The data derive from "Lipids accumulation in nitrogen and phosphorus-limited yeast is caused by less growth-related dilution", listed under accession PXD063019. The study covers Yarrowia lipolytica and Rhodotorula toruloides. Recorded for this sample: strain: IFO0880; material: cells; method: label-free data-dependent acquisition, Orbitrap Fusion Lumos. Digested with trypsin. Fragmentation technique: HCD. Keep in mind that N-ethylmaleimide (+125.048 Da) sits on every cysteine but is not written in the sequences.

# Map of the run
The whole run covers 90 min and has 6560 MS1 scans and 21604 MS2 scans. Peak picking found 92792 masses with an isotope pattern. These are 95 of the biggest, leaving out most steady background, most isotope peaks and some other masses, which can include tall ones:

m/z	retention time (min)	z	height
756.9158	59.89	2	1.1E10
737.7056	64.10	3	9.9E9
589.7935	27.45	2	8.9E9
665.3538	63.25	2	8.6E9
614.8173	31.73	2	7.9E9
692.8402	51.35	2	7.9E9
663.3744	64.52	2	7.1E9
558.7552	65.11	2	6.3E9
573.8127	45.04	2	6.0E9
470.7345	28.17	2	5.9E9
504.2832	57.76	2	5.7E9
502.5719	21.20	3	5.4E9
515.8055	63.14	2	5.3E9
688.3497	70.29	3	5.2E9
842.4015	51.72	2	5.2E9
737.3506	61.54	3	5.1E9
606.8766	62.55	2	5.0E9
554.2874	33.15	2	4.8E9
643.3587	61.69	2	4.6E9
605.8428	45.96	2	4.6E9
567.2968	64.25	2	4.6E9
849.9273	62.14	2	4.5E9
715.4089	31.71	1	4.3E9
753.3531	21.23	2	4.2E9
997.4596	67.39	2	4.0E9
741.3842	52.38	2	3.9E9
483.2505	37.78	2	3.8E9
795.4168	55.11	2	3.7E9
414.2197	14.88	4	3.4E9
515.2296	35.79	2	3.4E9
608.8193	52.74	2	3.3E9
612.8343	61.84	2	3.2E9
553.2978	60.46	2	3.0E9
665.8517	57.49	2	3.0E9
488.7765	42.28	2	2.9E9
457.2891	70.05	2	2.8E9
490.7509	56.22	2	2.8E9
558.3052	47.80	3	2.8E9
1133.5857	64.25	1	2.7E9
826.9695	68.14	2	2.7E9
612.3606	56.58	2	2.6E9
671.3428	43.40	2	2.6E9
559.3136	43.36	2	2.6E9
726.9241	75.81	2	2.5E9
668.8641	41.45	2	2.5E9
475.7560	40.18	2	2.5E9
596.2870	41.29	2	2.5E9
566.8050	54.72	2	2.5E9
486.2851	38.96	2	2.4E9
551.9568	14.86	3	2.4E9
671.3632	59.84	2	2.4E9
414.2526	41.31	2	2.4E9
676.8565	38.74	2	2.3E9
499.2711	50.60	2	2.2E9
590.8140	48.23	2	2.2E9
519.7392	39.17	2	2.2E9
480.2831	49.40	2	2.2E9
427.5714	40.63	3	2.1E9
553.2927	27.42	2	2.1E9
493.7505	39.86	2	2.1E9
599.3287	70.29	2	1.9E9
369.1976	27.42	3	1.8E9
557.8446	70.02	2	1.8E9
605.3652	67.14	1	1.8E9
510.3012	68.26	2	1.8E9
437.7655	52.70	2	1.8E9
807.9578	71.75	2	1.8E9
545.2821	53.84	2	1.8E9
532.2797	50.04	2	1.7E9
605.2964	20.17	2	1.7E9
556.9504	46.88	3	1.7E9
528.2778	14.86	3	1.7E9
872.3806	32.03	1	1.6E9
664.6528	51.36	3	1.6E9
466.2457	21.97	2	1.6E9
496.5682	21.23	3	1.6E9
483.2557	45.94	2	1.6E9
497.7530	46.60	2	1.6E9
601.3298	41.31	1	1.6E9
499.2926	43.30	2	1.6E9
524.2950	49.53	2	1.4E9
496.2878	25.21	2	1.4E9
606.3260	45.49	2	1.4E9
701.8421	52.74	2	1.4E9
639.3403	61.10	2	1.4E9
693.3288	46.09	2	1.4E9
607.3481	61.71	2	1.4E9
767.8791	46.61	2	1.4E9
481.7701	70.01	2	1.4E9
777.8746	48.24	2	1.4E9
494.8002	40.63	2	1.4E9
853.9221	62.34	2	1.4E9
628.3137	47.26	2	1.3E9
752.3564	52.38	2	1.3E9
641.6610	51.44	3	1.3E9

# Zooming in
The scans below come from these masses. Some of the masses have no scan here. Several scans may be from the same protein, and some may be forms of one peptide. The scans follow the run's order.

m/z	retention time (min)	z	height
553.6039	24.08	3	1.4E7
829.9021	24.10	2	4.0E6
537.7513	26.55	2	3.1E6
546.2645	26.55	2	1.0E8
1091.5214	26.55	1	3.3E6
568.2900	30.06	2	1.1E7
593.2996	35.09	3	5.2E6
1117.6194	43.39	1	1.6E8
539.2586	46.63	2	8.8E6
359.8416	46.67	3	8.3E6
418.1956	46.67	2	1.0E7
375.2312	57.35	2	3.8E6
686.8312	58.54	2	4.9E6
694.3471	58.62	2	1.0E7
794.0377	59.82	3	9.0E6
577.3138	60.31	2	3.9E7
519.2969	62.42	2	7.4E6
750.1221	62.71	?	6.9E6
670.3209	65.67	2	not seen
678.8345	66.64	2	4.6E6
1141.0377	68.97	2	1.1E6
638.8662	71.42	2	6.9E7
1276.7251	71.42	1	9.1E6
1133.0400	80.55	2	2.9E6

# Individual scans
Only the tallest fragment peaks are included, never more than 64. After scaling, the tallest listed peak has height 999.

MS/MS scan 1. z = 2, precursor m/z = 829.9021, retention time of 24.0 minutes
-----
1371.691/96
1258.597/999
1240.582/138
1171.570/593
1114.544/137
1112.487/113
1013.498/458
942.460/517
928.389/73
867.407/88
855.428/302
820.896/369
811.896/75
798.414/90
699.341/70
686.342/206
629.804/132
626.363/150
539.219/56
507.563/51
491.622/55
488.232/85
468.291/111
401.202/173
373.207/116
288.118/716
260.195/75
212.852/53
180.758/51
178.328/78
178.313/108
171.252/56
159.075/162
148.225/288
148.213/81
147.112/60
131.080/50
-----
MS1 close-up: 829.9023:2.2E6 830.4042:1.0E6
Possible peptides:
1) TGEISGTASGGDSAHALK	very strong
Labelled peaks: 131.080 a(2); 147.112 y(1); 159.075 b(2); 260.195 y(2); 288.118 b(3); 373.207 a(4); 401.202 b(4); 468.291 y(4); 488.232 b(5); 626.363 y(6); 629.804 y(14)²⁺; 686.342 y(15)²⁺; 798.414 y(8); 820.896 precursor-H2O²⁺; 855.428 y(9); 942.460 y(10); 1013.498 y(11); 1114.544 y(12); 1171.570 y(13); 1240.582 y(14)-H2O; 1258.597 y(14); 1371.691 y(15)

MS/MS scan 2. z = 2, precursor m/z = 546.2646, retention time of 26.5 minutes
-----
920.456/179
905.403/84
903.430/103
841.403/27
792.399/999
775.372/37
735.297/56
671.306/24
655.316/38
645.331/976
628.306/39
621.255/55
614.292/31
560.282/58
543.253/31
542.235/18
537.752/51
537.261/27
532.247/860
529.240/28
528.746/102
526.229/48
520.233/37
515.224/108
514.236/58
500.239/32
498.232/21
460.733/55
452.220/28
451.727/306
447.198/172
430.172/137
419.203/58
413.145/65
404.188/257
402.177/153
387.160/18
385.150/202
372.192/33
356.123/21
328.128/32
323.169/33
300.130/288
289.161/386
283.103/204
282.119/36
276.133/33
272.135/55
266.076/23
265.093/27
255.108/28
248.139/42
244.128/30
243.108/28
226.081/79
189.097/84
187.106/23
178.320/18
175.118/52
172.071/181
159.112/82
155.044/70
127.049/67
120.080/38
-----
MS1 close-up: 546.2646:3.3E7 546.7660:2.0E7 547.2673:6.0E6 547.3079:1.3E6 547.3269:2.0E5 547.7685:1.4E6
Possible peptides:
1) GNQFIQDNR	very strong
Labelled peaks: 120.080 F immonium; 155.044 b(2)-NH3; 172.071 b(2); 175.118 y(1); 243.108 int(NQ); 248.139 int(QF-CO); 272.135 a(3); 276.133 int(QF); 282.119 b(3)-H2O; 283.103 b(3)-NH3; 289.161 y(2); 300.130 b(3); 323.169 y(5)²⁺; 387.160 y(3)-NH3; 404.188 y(3); 419.203 a(4); 430.172 b(4)-NH3; 447.198 b(4); 451.727 y(7)-H2O²⁺; 452.220 y(7)-NH3²⁺; 460.733 y(7)²⁺; 514.236 y(4)-H2O; 515.224 y(4)-NH3; 532.247 y(4); 537.261 precursor-H2O²⁺; 537.752 precursor-NH3²⁺; 543.253 b(5)-NH3; 560.282 b(5); 628.306 y(5)-NH3; 645.331 y(5); 775.372 y(6)-NH3; 792.399 y(6); 903.430 y(7)-NH3; 920.456 y(7)

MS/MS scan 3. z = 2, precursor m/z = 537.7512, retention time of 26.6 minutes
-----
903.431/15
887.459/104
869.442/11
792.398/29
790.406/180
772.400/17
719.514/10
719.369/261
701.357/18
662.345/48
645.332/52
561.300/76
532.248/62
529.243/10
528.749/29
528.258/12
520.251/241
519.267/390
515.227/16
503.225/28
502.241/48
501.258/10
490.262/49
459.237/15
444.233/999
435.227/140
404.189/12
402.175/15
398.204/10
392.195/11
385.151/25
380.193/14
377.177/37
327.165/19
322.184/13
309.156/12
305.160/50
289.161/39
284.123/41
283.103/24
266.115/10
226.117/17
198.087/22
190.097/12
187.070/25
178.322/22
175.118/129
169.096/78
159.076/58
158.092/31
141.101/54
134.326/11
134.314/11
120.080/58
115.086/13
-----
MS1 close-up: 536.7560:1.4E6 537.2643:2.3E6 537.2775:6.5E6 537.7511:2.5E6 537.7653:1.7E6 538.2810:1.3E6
Possible peptides:
1) GN[Ammonia-loss]QFIQDNR	very weak
2) GNQ[Ammonia-loss]FIQDNR	very weak
The doubt is over which residue is modified.
Labelled peaks under the best match: 120.080 F immonium; 158.092 y(1)-NH3; 175.118 y(1); 283.103 b(3); 289.161 y(2); 404.189 y(3); 515.227 y(4)-NH3; 528.749 precursor-H2O²⁺; 529.243 precursor-NH3²⁺; 532.248 y(4); 645.332 y(5); 792.398 y(6); 903.431 y(7)-NH3

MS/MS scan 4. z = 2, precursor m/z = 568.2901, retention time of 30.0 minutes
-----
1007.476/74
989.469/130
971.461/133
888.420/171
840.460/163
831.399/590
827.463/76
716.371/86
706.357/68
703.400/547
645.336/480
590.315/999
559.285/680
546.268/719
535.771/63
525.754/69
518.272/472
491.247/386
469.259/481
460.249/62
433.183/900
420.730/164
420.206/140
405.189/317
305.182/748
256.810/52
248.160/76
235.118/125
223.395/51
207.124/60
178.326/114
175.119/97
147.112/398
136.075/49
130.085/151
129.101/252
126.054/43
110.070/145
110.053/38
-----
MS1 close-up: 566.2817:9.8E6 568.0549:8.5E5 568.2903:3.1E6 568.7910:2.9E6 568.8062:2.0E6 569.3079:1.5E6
Possible peptides:
1) [Gln->pyro-Glu]-QSPHIVADGTK	very strong
Labelled peaks: 110.070 H immonium; 129.101 y(1)-H2O; 130.085 y(1)-NH3; 147.112 y(1); 207.124 int(PH-CO); 235.118 int(PH); 248.160 y(2); 305.182 y(3); 405.189 a(4); 420.206 y(4); 420.730 y(8)²⁺; 433.183 b(4); 460.249 y(9)-H2O²⁺; 469.259 y(9)²⁺; 491.247 y(5); 518.272 a(5); 546.268 b(5); 559.285 precursor-H2O²⁺; 590.315 y(6); 645.336 b(6); 703.400 y(7); 716.371 b(7); 831.399 b(8); 840.460 y(8); 888.420 b(9); 971.461 b(10)-H2O; 989.469 b(10)

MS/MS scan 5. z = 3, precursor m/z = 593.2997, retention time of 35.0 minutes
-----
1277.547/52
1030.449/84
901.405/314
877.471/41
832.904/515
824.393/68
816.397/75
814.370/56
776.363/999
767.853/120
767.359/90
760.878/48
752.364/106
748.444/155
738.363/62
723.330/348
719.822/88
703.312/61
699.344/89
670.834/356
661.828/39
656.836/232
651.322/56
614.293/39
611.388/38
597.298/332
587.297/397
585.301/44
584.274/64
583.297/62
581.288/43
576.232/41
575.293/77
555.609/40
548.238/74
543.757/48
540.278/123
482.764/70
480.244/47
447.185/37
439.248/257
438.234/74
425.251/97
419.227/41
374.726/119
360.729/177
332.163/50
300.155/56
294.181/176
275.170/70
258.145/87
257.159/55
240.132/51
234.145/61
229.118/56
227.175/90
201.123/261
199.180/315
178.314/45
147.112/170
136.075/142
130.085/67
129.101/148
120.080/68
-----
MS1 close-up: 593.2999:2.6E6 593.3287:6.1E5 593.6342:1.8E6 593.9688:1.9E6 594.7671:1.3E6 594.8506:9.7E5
Possible peptides:
1) IIIRDHESDNFYQK	very strong
Labelled peaks: 120.080 F immonium; 129.101 y(1)-H2O; 130.085 y(1)-NH3; 136.075 Y immonium; 147.112 y(1); 199.180 a(2); 227.175 b(2); 257.159 y(2)-H2O; 258.145 y(2)-NH3; 275.170 y(2); 374.726 b(6)²⁺; 438.234 y(3); 439.248 b(7)²⁺; 482.764 b(8)²⁺; 540.278 b(9)²⁺; 555.609 y(13)³⁺; 585.301 y(4); 587.297 precursor-H2O³⁺; 597.298 b(10)²⁺; 611.388 b(5); 661.828 b(11)-H2O²⁺; 670.834 b(11)²⁺; 699.344 y(5); 719.822 y(11)²⁺; 748.444 b(6); 752.364 b(12)²⁺; 767.359 y(12)-H2O²⁺; 767.853 y(12)-NH3²⁺; 776.363 y(12)²⁺; 814.370 y(6); 816.397 b(13)²⁺; 824.393 y(13)-NH3²⁺; 832.904 y(13)²⁺; 901.405 y(7); 1030.449 y(8)

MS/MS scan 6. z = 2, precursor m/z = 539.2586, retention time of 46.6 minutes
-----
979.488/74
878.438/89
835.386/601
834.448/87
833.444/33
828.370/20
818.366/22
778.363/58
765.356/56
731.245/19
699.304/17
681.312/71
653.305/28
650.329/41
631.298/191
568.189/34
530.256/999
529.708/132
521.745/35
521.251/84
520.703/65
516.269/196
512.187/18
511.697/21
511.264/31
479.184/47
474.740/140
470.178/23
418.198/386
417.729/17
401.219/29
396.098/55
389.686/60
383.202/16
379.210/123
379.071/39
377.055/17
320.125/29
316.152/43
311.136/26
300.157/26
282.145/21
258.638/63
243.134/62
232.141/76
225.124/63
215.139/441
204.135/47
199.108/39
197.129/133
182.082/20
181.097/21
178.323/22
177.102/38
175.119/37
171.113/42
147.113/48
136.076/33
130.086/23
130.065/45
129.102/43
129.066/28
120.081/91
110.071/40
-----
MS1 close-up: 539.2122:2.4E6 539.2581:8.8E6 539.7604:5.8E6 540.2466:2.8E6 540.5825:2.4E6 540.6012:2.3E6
Possible peptides:
1) EIGFDHFGR	very strong
Labelled peaks: 110.071 H immonium; 120.081 F immonium; 171.113 int(IG); 175.119 y(1); 215.139 a(2); 225.124 b(2)-H2O; 232.141 y(2); 243.134 b(2); 258.638 y(4)²⁺; 282.145 b(3)-H2O; 300.157 b(3); 316.152 y(5)²⁺; 320.125 int(GFD); 379.210 y(3); 389.686 y(6)²⁺; 418.198 y(7)²⁺; 474.740 y(8)²⁺; 516.269 y(4); 530.256 precursor-H2O²⁺; 631.298 y(5); 699.304 b(6); 778.363 y(6); 818.366 y(7)-NH3; 828.370 b(7)-H2O; 835.386 y(7)

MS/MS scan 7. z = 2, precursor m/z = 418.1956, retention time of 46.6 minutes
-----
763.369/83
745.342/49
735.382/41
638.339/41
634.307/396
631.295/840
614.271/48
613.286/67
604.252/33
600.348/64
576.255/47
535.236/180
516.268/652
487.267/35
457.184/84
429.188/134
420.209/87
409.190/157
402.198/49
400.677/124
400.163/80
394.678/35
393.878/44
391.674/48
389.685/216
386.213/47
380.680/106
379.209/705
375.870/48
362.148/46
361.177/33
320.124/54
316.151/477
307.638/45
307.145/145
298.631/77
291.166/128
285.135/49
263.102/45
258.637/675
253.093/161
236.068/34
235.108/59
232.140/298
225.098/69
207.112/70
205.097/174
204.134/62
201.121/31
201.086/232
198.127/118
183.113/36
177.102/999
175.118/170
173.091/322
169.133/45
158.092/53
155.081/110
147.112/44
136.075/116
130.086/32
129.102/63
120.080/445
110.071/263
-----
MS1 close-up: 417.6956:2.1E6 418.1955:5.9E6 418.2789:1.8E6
Relative to scan 6, the neutral mass is about 242.13 Da lighter. The peaks in common include scan 6's y(1), y(2), y(3), y(4), y(4)²⁺, y(5), y(5)²⁺ and y(6)²⁺. Moved by the same mass: that scan's b(6) to 457.184 (b(4) here).
Possible peptides:
1) GFDHFGR	very strong
Labelled peaks: 110.071 H immonium; 120.080 F immonium; 158.092 y(1)-NH3; 175.118 y(1); 177.102 a(2); 205.097 b(2); 225.098 int(DH-CO); 232.140 y(2); 235.108 int(FD-CO); 253.093 int(DH); 258.637 y(4)²⁺; 263.102 int(FD); 285.135 int(HF); 307.145 y(5)-H2O²⁺; 307.638 y(5)-NH3²⁺; 316.151 y(5)²⁺; 320.124 b(3); 379.209 y(3); 380.680 y(6)-H2O²⁺; 389.685 y(6)²⁺; 400.163 int(FDH); 409.190 precursor-H2O²⁺; 429.188 a(4); 457.184 b(4); 516.268 y(4); 576.255 a(5); 604.252 b(5); 613.286 y(5)-H2O; 614.271 y(5)-NH3; 631.295 y(5)

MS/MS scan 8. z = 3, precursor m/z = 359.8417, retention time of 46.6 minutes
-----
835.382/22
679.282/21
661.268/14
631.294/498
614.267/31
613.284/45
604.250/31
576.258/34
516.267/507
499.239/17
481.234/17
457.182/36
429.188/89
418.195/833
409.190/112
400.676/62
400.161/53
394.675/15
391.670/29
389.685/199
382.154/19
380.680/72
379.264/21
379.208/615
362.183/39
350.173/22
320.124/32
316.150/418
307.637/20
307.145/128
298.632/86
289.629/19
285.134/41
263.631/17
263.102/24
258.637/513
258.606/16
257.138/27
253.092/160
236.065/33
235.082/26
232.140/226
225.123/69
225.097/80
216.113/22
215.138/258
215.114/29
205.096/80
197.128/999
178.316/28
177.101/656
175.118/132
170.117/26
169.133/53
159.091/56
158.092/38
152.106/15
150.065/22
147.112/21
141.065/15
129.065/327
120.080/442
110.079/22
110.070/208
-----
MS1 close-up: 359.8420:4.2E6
Same neutral mass as scan 6, at another charge and at about the same time. Shared peaks include that scan's y(3), y(4), y(4)²⁺, y(5), y(5)²⁺, y(6)²⁺, y(7) and y(7)²⁺.
Possible peptides:
1) EIGFDHFGR	very strong
Labelled peaks: 110.070 H immonium; 120.080 F immonium; 158.092 y(1)-NH3; 175.118 y(1); 177.101 int(GF-CO); 205.096 int(GF); 215.114 y(2)-NH3; 215.138 a(2); 225.097 int(DH-CO); 225.123 b(2)-H2O; 232.140 y(2); 253.092 int(DH); 257.138 int(HF-CO); 258.637 y(4)²⁺; 263.102 int(FD); 285.134 int(HF); 307.145 y(5)-H2O²⁺; 307.637 y(5)-NH3²⁺; 316.150 y(5)²⁺; 320.124 int(GFD); 362.183 y(3)-NH3; 379.208 y(3); 380.680 y(6)-H2O²⁺; 389.685 y(6)²⁺; 400.161 int(FDH); 409.190 y(7)-H2O²⁺; 418.195 y(7)²⁺; 457.182 int(GFDH); 499.239 y(4)-NH3; 516.267 y(4); 613.284 y(5)-H2O; 614.267 y(5)-NH3; 631.294 y(5); 835.382 y(7)

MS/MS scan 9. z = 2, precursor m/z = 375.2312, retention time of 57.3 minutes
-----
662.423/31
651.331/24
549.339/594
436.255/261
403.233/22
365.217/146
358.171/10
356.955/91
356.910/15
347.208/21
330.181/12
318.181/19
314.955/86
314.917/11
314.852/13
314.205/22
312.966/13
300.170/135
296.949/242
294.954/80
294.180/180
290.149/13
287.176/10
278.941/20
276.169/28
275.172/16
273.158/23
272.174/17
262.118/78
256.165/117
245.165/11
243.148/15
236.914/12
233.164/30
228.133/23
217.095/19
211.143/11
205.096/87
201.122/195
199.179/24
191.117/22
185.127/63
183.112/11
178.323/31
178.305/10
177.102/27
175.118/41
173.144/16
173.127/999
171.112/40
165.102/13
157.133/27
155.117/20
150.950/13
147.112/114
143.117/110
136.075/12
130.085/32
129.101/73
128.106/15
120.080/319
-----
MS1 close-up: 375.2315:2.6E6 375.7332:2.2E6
Possible peptides:
1) SLLAAFK	very strong
Labelled peaks: 120.080 F immonium; 129.101 y(1)-H2O; 130.085 y(1)-NH3; 147.112 y(1); 157.133 int(LA-CO); 173.127 a(2); 183.112 b(2)-H2O; 185.127 int(LA); 201.122 b(2); 256.165 int(LAA); 275.172 y(5)²⁺; 276.169 y(2)-H2O; 290.149 int(AAF); 294.180 y(2); 314.205 b(3); 347.208 y(3)-H2O; 365.217 y(3); 403.233 int(LAAF); 436.255 y(4); 549.339 y(5); 662.423 y(6)

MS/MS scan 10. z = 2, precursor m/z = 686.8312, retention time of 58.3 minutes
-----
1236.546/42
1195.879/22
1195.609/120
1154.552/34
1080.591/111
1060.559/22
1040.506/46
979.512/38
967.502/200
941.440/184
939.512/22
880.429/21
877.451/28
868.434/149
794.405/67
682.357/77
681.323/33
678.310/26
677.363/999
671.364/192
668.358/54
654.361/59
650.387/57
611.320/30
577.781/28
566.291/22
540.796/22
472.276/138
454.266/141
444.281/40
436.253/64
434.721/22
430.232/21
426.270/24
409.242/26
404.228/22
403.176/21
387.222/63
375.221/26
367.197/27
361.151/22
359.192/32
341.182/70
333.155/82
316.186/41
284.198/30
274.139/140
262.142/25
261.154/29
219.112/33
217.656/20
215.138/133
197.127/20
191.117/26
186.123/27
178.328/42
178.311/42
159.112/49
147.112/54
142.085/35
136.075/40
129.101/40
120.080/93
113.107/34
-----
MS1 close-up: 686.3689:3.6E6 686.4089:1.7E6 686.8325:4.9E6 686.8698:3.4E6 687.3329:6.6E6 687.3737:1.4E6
Possible peptides:
1) FANVM[Oxidation]LDASFNK	very strong
Labelled peaks: 120.080 F immonium; 129.101 y(1)-H2O; 147.112 y(1); 191.117 a(2); 219.112 b(2); 261.154 y(2); 333.155 b(3); 566.291 y(5); 577.781 y(10)²⁺; 678.310 precursor-NH3²⁺; 681.323 y(6); 794.405 y(7); 941.440 y(8); 1040.506 y(9); 1154.552 y(10)

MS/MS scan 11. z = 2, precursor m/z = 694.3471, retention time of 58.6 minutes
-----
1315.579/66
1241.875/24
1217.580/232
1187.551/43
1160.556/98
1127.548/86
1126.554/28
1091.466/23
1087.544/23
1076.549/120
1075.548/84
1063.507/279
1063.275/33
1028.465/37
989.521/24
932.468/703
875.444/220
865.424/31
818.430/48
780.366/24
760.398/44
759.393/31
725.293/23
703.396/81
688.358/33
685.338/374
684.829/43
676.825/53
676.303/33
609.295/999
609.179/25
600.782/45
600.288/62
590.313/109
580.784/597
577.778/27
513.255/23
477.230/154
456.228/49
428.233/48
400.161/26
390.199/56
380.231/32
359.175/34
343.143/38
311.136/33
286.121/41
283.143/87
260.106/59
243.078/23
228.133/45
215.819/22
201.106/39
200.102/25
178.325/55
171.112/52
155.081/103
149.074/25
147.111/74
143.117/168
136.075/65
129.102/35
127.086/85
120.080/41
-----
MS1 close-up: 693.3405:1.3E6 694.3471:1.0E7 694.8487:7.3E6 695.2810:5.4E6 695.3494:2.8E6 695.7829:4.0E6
Possible peptides:
1) GIGPMGGDILSNEK	very strong
Labelled peaks: 127.086 int(GP-CO); 129.102 y(1)-H2O; 143.117 a(2); 147.111 y(1); 155.081 int(GP); 171.112 b(2); 228.133 b(3); 286.121 int(GPM); 343.143 int(GPMG); 390.199 y(3); 428.233 a(5); 456.228 b(5); 477.230 y(4); 580.784 y(11)²⁺; 590.313 y(5); 600.288 y(12)-H2O²⁺; 600.782 y(12)-NH3²⁺; 609.295 y(12)²⁺; 685.338 precursor-H2O²⁺; 703.396 y(6); 780.366 b(9)-H2O; 818.430 y(7); 875.444 y(8); 932.468 y(9); 1063.507 y(10); 1160.556 y(11); 1217.580 y(12)

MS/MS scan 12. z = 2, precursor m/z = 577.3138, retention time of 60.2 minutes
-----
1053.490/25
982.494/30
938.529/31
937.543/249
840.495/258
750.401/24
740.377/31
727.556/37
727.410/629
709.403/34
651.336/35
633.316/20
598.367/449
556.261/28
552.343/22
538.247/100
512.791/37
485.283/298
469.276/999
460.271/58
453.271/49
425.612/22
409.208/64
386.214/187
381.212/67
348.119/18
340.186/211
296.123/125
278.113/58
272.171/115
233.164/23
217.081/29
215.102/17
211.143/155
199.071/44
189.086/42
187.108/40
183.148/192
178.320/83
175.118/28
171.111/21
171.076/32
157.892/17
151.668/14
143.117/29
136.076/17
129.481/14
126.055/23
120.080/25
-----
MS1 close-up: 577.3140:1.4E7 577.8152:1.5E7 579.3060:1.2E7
Possible peptides:
1) ESPLELVNPR	very strong
Labelled peaks: 175.118 y(1); 183.148 int(PL-CO); 189.086 a(2); 199.071 b(2)-H2O; 211.143 int(PL); 217.081 b(2); 272.171 y(2); 296.123 b(3)-H2O; 340.186 int(PLE); 386.214 y(3); 409.208 b(4)-H2O; 453.271 int(PLEL); 460.271 y(8)-H2O²⁺; 469.276 y(8)²⁺; 485.283 y(4); 512.791 y(9)²⁺; 538.247 b(5)-H2O; 556.261 b(5); 598.367 y(5); 651.336 b(6)-H2O; 709.403 y(6)-H2O; 727.410 y(6); 750.401 b(7)-H2O; 840.495 y(7); 937.543 y(8)

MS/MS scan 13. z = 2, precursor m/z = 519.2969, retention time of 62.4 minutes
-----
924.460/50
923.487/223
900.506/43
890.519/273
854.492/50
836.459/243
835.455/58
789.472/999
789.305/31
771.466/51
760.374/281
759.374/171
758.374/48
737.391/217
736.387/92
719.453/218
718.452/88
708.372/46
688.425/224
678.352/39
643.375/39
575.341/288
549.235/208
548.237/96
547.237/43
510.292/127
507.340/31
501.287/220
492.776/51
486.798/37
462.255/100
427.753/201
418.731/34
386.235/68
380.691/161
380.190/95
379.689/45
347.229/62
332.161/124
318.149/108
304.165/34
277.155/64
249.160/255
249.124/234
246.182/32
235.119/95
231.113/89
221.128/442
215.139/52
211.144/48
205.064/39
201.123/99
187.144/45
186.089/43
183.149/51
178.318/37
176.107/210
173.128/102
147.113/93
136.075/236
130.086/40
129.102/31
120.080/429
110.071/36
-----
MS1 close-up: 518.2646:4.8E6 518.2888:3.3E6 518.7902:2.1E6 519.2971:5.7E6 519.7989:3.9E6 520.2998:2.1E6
Possible peptides:
1) FTTLLDTVK	very strong
Labelled peaks: 120.080 F immonium; 129.102 y(1)-H2O; 130.086 y(1)-NH3; 147.113 y(1); 173.128 int(TV-CO); 187.144 int(TL-CO); 201.123 int(TV); 215.139 int(TL); 221.128 a(2); 231.113 b(2)-H2O; 246.182 y(2); 249.124 b(2); 332.161 b(3)-H2O; 347.229 y(3); 386.235 y(7)-H2O²⁺; 462.255 y(4); 510.292 precursor-H2O²⁺; 575.341 y(5); 688.425 y(6); 771.466 y(7)-H2O; 789.472 y(7); 890.519 y(8)

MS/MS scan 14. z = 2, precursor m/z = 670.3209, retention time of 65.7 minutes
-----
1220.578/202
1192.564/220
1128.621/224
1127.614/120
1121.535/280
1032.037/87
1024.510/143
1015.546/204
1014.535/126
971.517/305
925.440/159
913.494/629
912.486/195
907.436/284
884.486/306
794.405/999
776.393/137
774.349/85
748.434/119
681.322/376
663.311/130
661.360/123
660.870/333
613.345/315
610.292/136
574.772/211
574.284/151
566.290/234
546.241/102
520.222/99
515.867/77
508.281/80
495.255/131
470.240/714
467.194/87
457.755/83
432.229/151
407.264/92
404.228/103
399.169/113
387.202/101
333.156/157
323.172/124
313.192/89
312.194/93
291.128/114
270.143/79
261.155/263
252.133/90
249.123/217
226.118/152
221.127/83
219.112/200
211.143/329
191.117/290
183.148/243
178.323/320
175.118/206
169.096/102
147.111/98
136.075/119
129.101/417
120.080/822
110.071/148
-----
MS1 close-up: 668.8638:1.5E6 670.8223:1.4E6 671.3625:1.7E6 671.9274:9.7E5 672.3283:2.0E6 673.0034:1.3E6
Relative to scan 10, this peptide measures about 33.02 Da lighter. Shared peaks include that scan's b(2), y(1), y(2), y(5), y(6) and y(7). Moved by the same mass: scan 10's y(10) to 1121.535.
Possible peptides:
1) FAN[Ammonia-loss]VMLDASFNK	moderate
Labelled peaks: 120.080 F immonium; 129.101 y(1)-H2O; 147.111 y(1); 191.117 a(2); 219.112 b(2); 261.155 y(2); 399.169 int(AN[Ammonia-loss]VM); 495.255 y(4); 546.241 b(5); 566.290 y(5); 663.311 y(6)-H2O; 681.322 y(6); 774.349 b(7); 776.393 y(7)-H2O; 794.405 y(7); 907.436 y(8)-H2O; 925.440 y(8); 1024.510 y(9); 1121.535 y(10); 1192.564 y(11)

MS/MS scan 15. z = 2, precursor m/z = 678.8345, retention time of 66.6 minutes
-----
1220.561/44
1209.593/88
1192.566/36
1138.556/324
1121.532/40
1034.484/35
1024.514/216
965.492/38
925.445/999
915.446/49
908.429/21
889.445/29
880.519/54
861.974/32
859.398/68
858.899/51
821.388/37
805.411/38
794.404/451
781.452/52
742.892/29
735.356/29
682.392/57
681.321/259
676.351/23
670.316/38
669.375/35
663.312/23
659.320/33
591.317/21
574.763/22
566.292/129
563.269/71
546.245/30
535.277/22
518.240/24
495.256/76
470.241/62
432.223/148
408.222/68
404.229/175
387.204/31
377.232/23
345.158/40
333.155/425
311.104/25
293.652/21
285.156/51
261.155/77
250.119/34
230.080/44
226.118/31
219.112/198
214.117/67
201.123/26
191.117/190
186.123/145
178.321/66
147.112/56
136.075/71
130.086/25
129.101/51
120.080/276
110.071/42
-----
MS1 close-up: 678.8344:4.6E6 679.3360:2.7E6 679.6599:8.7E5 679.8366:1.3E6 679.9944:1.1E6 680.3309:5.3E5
Compared with scan 10, this peptide measures about 15.99 Da lighter. Recurring here: that scan's b(2), b(3), y(1), y(2), y(5), y(6) and y(7). Moved by the same mass: that scan's y(8) to 925.445, y(9) to 1024.514, y(10) to 1138.556.
Possible peptides:
1) FANVMLDASFNK	very strong
Labelled peaks: 120.080 F immonium; 129.101 y(1)-H2O; 130.086 y(1)-NH3; 147.112 y(1); 186.123 int(NV-CO); 191.117 a(2); 214.117 int(NV); 219.112 b(2); 261.155 y(2); 285.156 int(ANV); 333.155 b(3); 345.158 int(NVM); 404.229 a(4); 408.222 y(3); 432.223 b(4); 495.256 y(4); 546.245 b(5)-NH3; 563.269 b(5); 566.292 y(5); 659.320 b(6)-NH3; 663.312 y(6)-H2O; 670.316 precursor-NH3²⁺; 676.351 b(6); 681.321 y(6); 794.404 y(7); 908.429 y(8)-NH3; 925.445 y(8); 1024.514 y(9); 1121.532 y(10)-NH3; 1138.556 y(10); 1209.593 y(11)

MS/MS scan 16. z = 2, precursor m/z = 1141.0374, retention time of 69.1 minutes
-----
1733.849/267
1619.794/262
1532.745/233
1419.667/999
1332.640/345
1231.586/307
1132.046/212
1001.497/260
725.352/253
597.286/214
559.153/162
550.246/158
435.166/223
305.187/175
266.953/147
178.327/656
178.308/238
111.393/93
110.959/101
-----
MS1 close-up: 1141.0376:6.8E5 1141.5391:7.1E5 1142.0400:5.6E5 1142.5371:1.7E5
Possible peptides:
1) WTM[Oxidation]LNSISTTEYLQYEGTK	very strong
Labelled peaks: 305.187 y(3); 435.166 b(3); 597.286 y(5); 725.352 y(6); 1001.497 y(8); 1132.046 precursor-H2O²⁺; 1231.586 y(10); 1332.640 y(11); 1419.667 y(12); 1532.745 y(13); 1619.794 y(14); 1733.849 y(15)

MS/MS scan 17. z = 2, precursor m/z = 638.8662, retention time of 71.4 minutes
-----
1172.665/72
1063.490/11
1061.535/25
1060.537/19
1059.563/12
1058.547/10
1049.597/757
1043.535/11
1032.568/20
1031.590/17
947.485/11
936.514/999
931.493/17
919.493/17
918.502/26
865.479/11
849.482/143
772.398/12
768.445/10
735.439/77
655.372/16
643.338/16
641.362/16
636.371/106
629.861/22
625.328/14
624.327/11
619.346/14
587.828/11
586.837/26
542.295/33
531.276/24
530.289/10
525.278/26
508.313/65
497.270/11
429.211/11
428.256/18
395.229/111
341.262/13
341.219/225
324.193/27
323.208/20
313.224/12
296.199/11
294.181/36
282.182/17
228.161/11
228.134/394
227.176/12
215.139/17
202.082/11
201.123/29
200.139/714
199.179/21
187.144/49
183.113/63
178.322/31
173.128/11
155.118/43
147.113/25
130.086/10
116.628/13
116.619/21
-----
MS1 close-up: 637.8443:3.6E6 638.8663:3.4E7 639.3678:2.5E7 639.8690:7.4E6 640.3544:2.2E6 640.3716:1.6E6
Possible peptides:
1) NLISNVQITFK	very strong
Labelled peaks: 130.086 y(1)-NH3; 147.113 y(1); 173.128 int(IS-CO); 183.113 int(IS-H2O); 187.144 int(IT-CO); 199.179 int(LI-CO); 200.139 a(2); 201.123 int(IS); 202.082 int(SN); 215.139 int(IT); 227.176 int(LI); 228.134 b(2); 294.181 y(2); 313.224 a(3); 323.208 b(3)-H2O; 324.193 b(3)-NH3; 341.219 b(3); 395.229 y(3); 429.211 int(SNVQ); 508.313 y(4); 542.295 b(5); 619.346 y(5)-NH3; 629.861 precursor-H2O²⁺; 636.371 y(5); 641.362 b(6); 735.439 y(6); 849.482 y(7); 865.479 b(8)-NH3; 918.502 y(8)-H2O; 919.493 y(8)-NH3; 936.514 y(8); 1031.590 y(9)-H2O; 1032.568 y(9)-NH3; 1049.597 y(9)

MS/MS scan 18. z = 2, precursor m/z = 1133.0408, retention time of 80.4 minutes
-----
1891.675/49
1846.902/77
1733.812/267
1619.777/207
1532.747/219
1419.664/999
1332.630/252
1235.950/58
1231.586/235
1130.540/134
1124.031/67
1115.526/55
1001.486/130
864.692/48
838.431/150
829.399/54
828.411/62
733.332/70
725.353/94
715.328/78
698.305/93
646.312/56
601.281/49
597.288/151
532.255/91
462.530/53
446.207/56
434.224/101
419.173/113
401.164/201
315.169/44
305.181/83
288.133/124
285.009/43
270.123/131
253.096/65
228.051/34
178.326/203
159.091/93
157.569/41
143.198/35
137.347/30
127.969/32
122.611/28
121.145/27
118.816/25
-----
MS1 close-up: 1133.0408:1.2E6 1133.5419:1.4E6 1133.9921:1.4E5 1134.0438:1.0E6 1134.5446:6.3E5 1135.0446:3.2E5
Relative to scan 16, this peptide measures about 15.99 Da lighter. Shared peaks include that scan's y(6), y(8), y(10), y(11), y(12), y(13), y(14) and y(15). Shifted by that mass: that scan's b(3) to 419.173.
Possible peptides:
1) WTMLNSISTTEYLQYEGTK	very strong
Labelled peaks: 159.091 W immonium; 270.123 b(2)-H2O; 288.133 b(2); 305.181 y(3); 401.164 b(3)-H2O; 419.173 b(3); 434.224 y(4); 446.207 int(MLNS); 532.255 b(4); 597.288 y(5); 715.328 b(6)-H2O; 725.353 y(6); 733.332 b(6); 828.411 b(7)-H2O; 829.399 b(7)-NH3; 838.431 y(7); 1001.486 y(8); 1124.031 precursor-H2O²⁺; 1130.540 y(9); 1231.586 y(10); 1332.630 y(11); 1419.664 y(12); 1532.747 y(13); 1619.777 y(14); 1733.812 y(15); 1846.902 y(16)

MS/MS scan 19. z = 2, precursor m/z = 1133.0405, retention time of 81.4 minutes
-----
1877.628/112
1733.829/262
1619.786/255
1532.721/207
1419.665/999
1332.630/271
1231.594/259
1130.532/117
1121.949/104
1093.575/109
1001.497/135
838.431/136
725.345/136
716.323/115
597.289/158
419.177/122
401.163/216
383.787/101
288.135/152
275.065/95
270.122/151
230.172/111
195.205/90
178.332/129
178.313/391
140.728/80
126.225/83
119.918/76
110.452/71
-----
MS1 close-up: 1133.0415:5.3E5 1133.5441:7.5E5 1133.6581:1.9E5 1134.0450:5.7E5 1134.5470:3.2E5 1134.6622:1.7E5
The same precursor as scan 18. Shared peaks include scan 18's y(7), y(8), y(9), y(10), y(11), y(12), y(14) and y(15).
Possible peptides:
1) WTMLNSISTTEYLQYEGTK	very strong
Labelled peaks: 270.122 b(2)-H2O; 288.135 b(2); 401.163 b(3)-H2O; 419.177 b(3); 597.289 y(5); 725.345 y(6); 838.431 y(7); 1001.497 y(8); 1130.532 y(9); 1231.594 y(10); 1332.630 y(11); 1419.665 y(12); 1619.786 y(14); 1733.829 y(15)

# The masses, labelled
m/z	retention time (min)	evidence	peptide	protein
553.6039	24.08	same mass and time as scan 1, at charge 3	TGEISGTASGGDSAHALK	Glucose-6-phosphate 1-dehydrogenase (A0A061B2U4)
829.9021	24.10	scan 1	TGEISGTASGGDSAHALK	Glucose-6-phosphate 1-dehydrogenase (A0A061B2U4)
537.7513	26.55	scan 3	GN[Ammonia-loss]QFIQDNR (only a guess)	methionine--tRNA ligase (A0A0K3CBL9), if the peptide is right
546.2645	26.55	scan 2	GNQFIQDNR	methionine--tRNA ligase (A0A0K3CBL9)
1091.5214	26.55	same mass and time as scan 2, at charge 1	GNQFIQDNR	methionine--tRNA ligase (A0A0K3CBL9)
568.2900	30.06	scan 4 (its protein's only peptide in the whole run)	[Gln->pyro-Glu]-QSPHIVADGTK	Proteophosphoglycan ppg4 (A0A0K3CG42) (rests on one peptide)
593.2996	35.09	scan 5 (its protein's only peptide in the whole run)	IIIRDHESDNFYQK	Oxidoreductase, molybdopterin-binding domain-containing protein (A0A2T0A485) (rests on one peptide)
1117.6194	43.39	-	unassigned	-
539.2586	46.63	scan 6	EIGFDHFGR	methionine--tRNA ligase (A0A0K3CBL9)
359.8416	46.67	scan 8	EIGFDHFGR	methionine--tRNA ligase (A0A0K3CBL9)
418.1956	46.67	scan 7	GFDHFGR	methionine--tRNA ligase (A0A0K3CBL9)
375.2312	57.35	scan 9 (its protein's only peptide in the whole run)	SLLAAFK	BY PROTMAP: gi|472582500|gb|EMS20186.1| BAR adaptor protein [Rhodosporidium toruloides NP11] gi|647402372|emb|CDR48626.1| RHTO0S19e01024g1_1 [Rhodosporidium toruloides] (A0A0K3CND9) (rests on one peptide)
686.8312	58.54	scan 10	FANVM[Oxidation]LDASFNK	Glucose-6-phosphate 1-dehydrogenase (A0A061B2U4)
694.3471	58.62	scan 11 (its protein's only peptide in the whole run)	GIGPMGGDILSNEK	BY PROTMAP: gi|472584891|gb|EMS22466.1| Immunoglobulin E-set domain protein [Rhodosporidium toruloides NP11] gi|647400974|emb|CDR46876.1| RHTO0S13e02828g1_1 [Rhodosporidium toruloides] (A0A0K3CR71) (rests on one peptide)
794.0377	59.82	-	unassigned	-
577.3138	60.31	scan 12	ESPLELVNPR	methionine--tRNA ligase (A0A0K3CBL9)
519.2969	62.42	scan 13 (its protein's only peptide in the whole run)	FTTLLDTVK	Uncharacterized protein (A0A0K3CLE9) (rests on one peptide)
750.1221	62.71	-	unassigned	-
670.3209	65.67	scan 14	FAN[Ammonia-loss]VMLDASFNK (uncertain)	Glucose-6-phosphate 1-dehydrogenase (A0A061B2U4), if the peptide is right
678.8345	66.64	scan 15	FANVMLDASFNK	Glucose-6-phosphate 1-dehydrogenase (A0A061B2U4)
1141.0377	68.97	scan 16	WTM[Oxidation]LNSISTTEYLQYEGTK	methionine--tRNA ligase (A0A0K3CBL9)
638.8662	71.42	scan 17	NLISNVQITFK	Glucose-6-phosphate 1-dehydrogenase (A0A061B2U4)
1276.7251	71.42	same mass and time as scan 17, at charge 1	NLISNVQITFK	Glucose-6-phosphate 1-dehydrogenase (A0A061B2U4)
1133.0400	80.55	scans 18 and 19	WTMLNSISTTEYLQYEGTK	methionine--tRNA ligase (A0A0K3CBL9)

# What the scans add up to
- Scans 1, 10, 15 and 17: 3 peptides of Glucose-6-phosphate 1-dehydrogenase (RHTO0S_09e01750g, A0A061B2U4). These scans cover residues 12-29 and 222-244 of its 517 residues. Scan 14 may belong here too.
- Scans 2, 6, 7, 8, 12, 16, 18 and 19: 5 peptides of methionine--tRNA ligase (FGENESH: predicted gene_3.344, A0A0K3CBL9). These scans cover residues 125-133, 203-212, 359-377 and 512-520 of its 710 residues. Scan 3 may belong here too.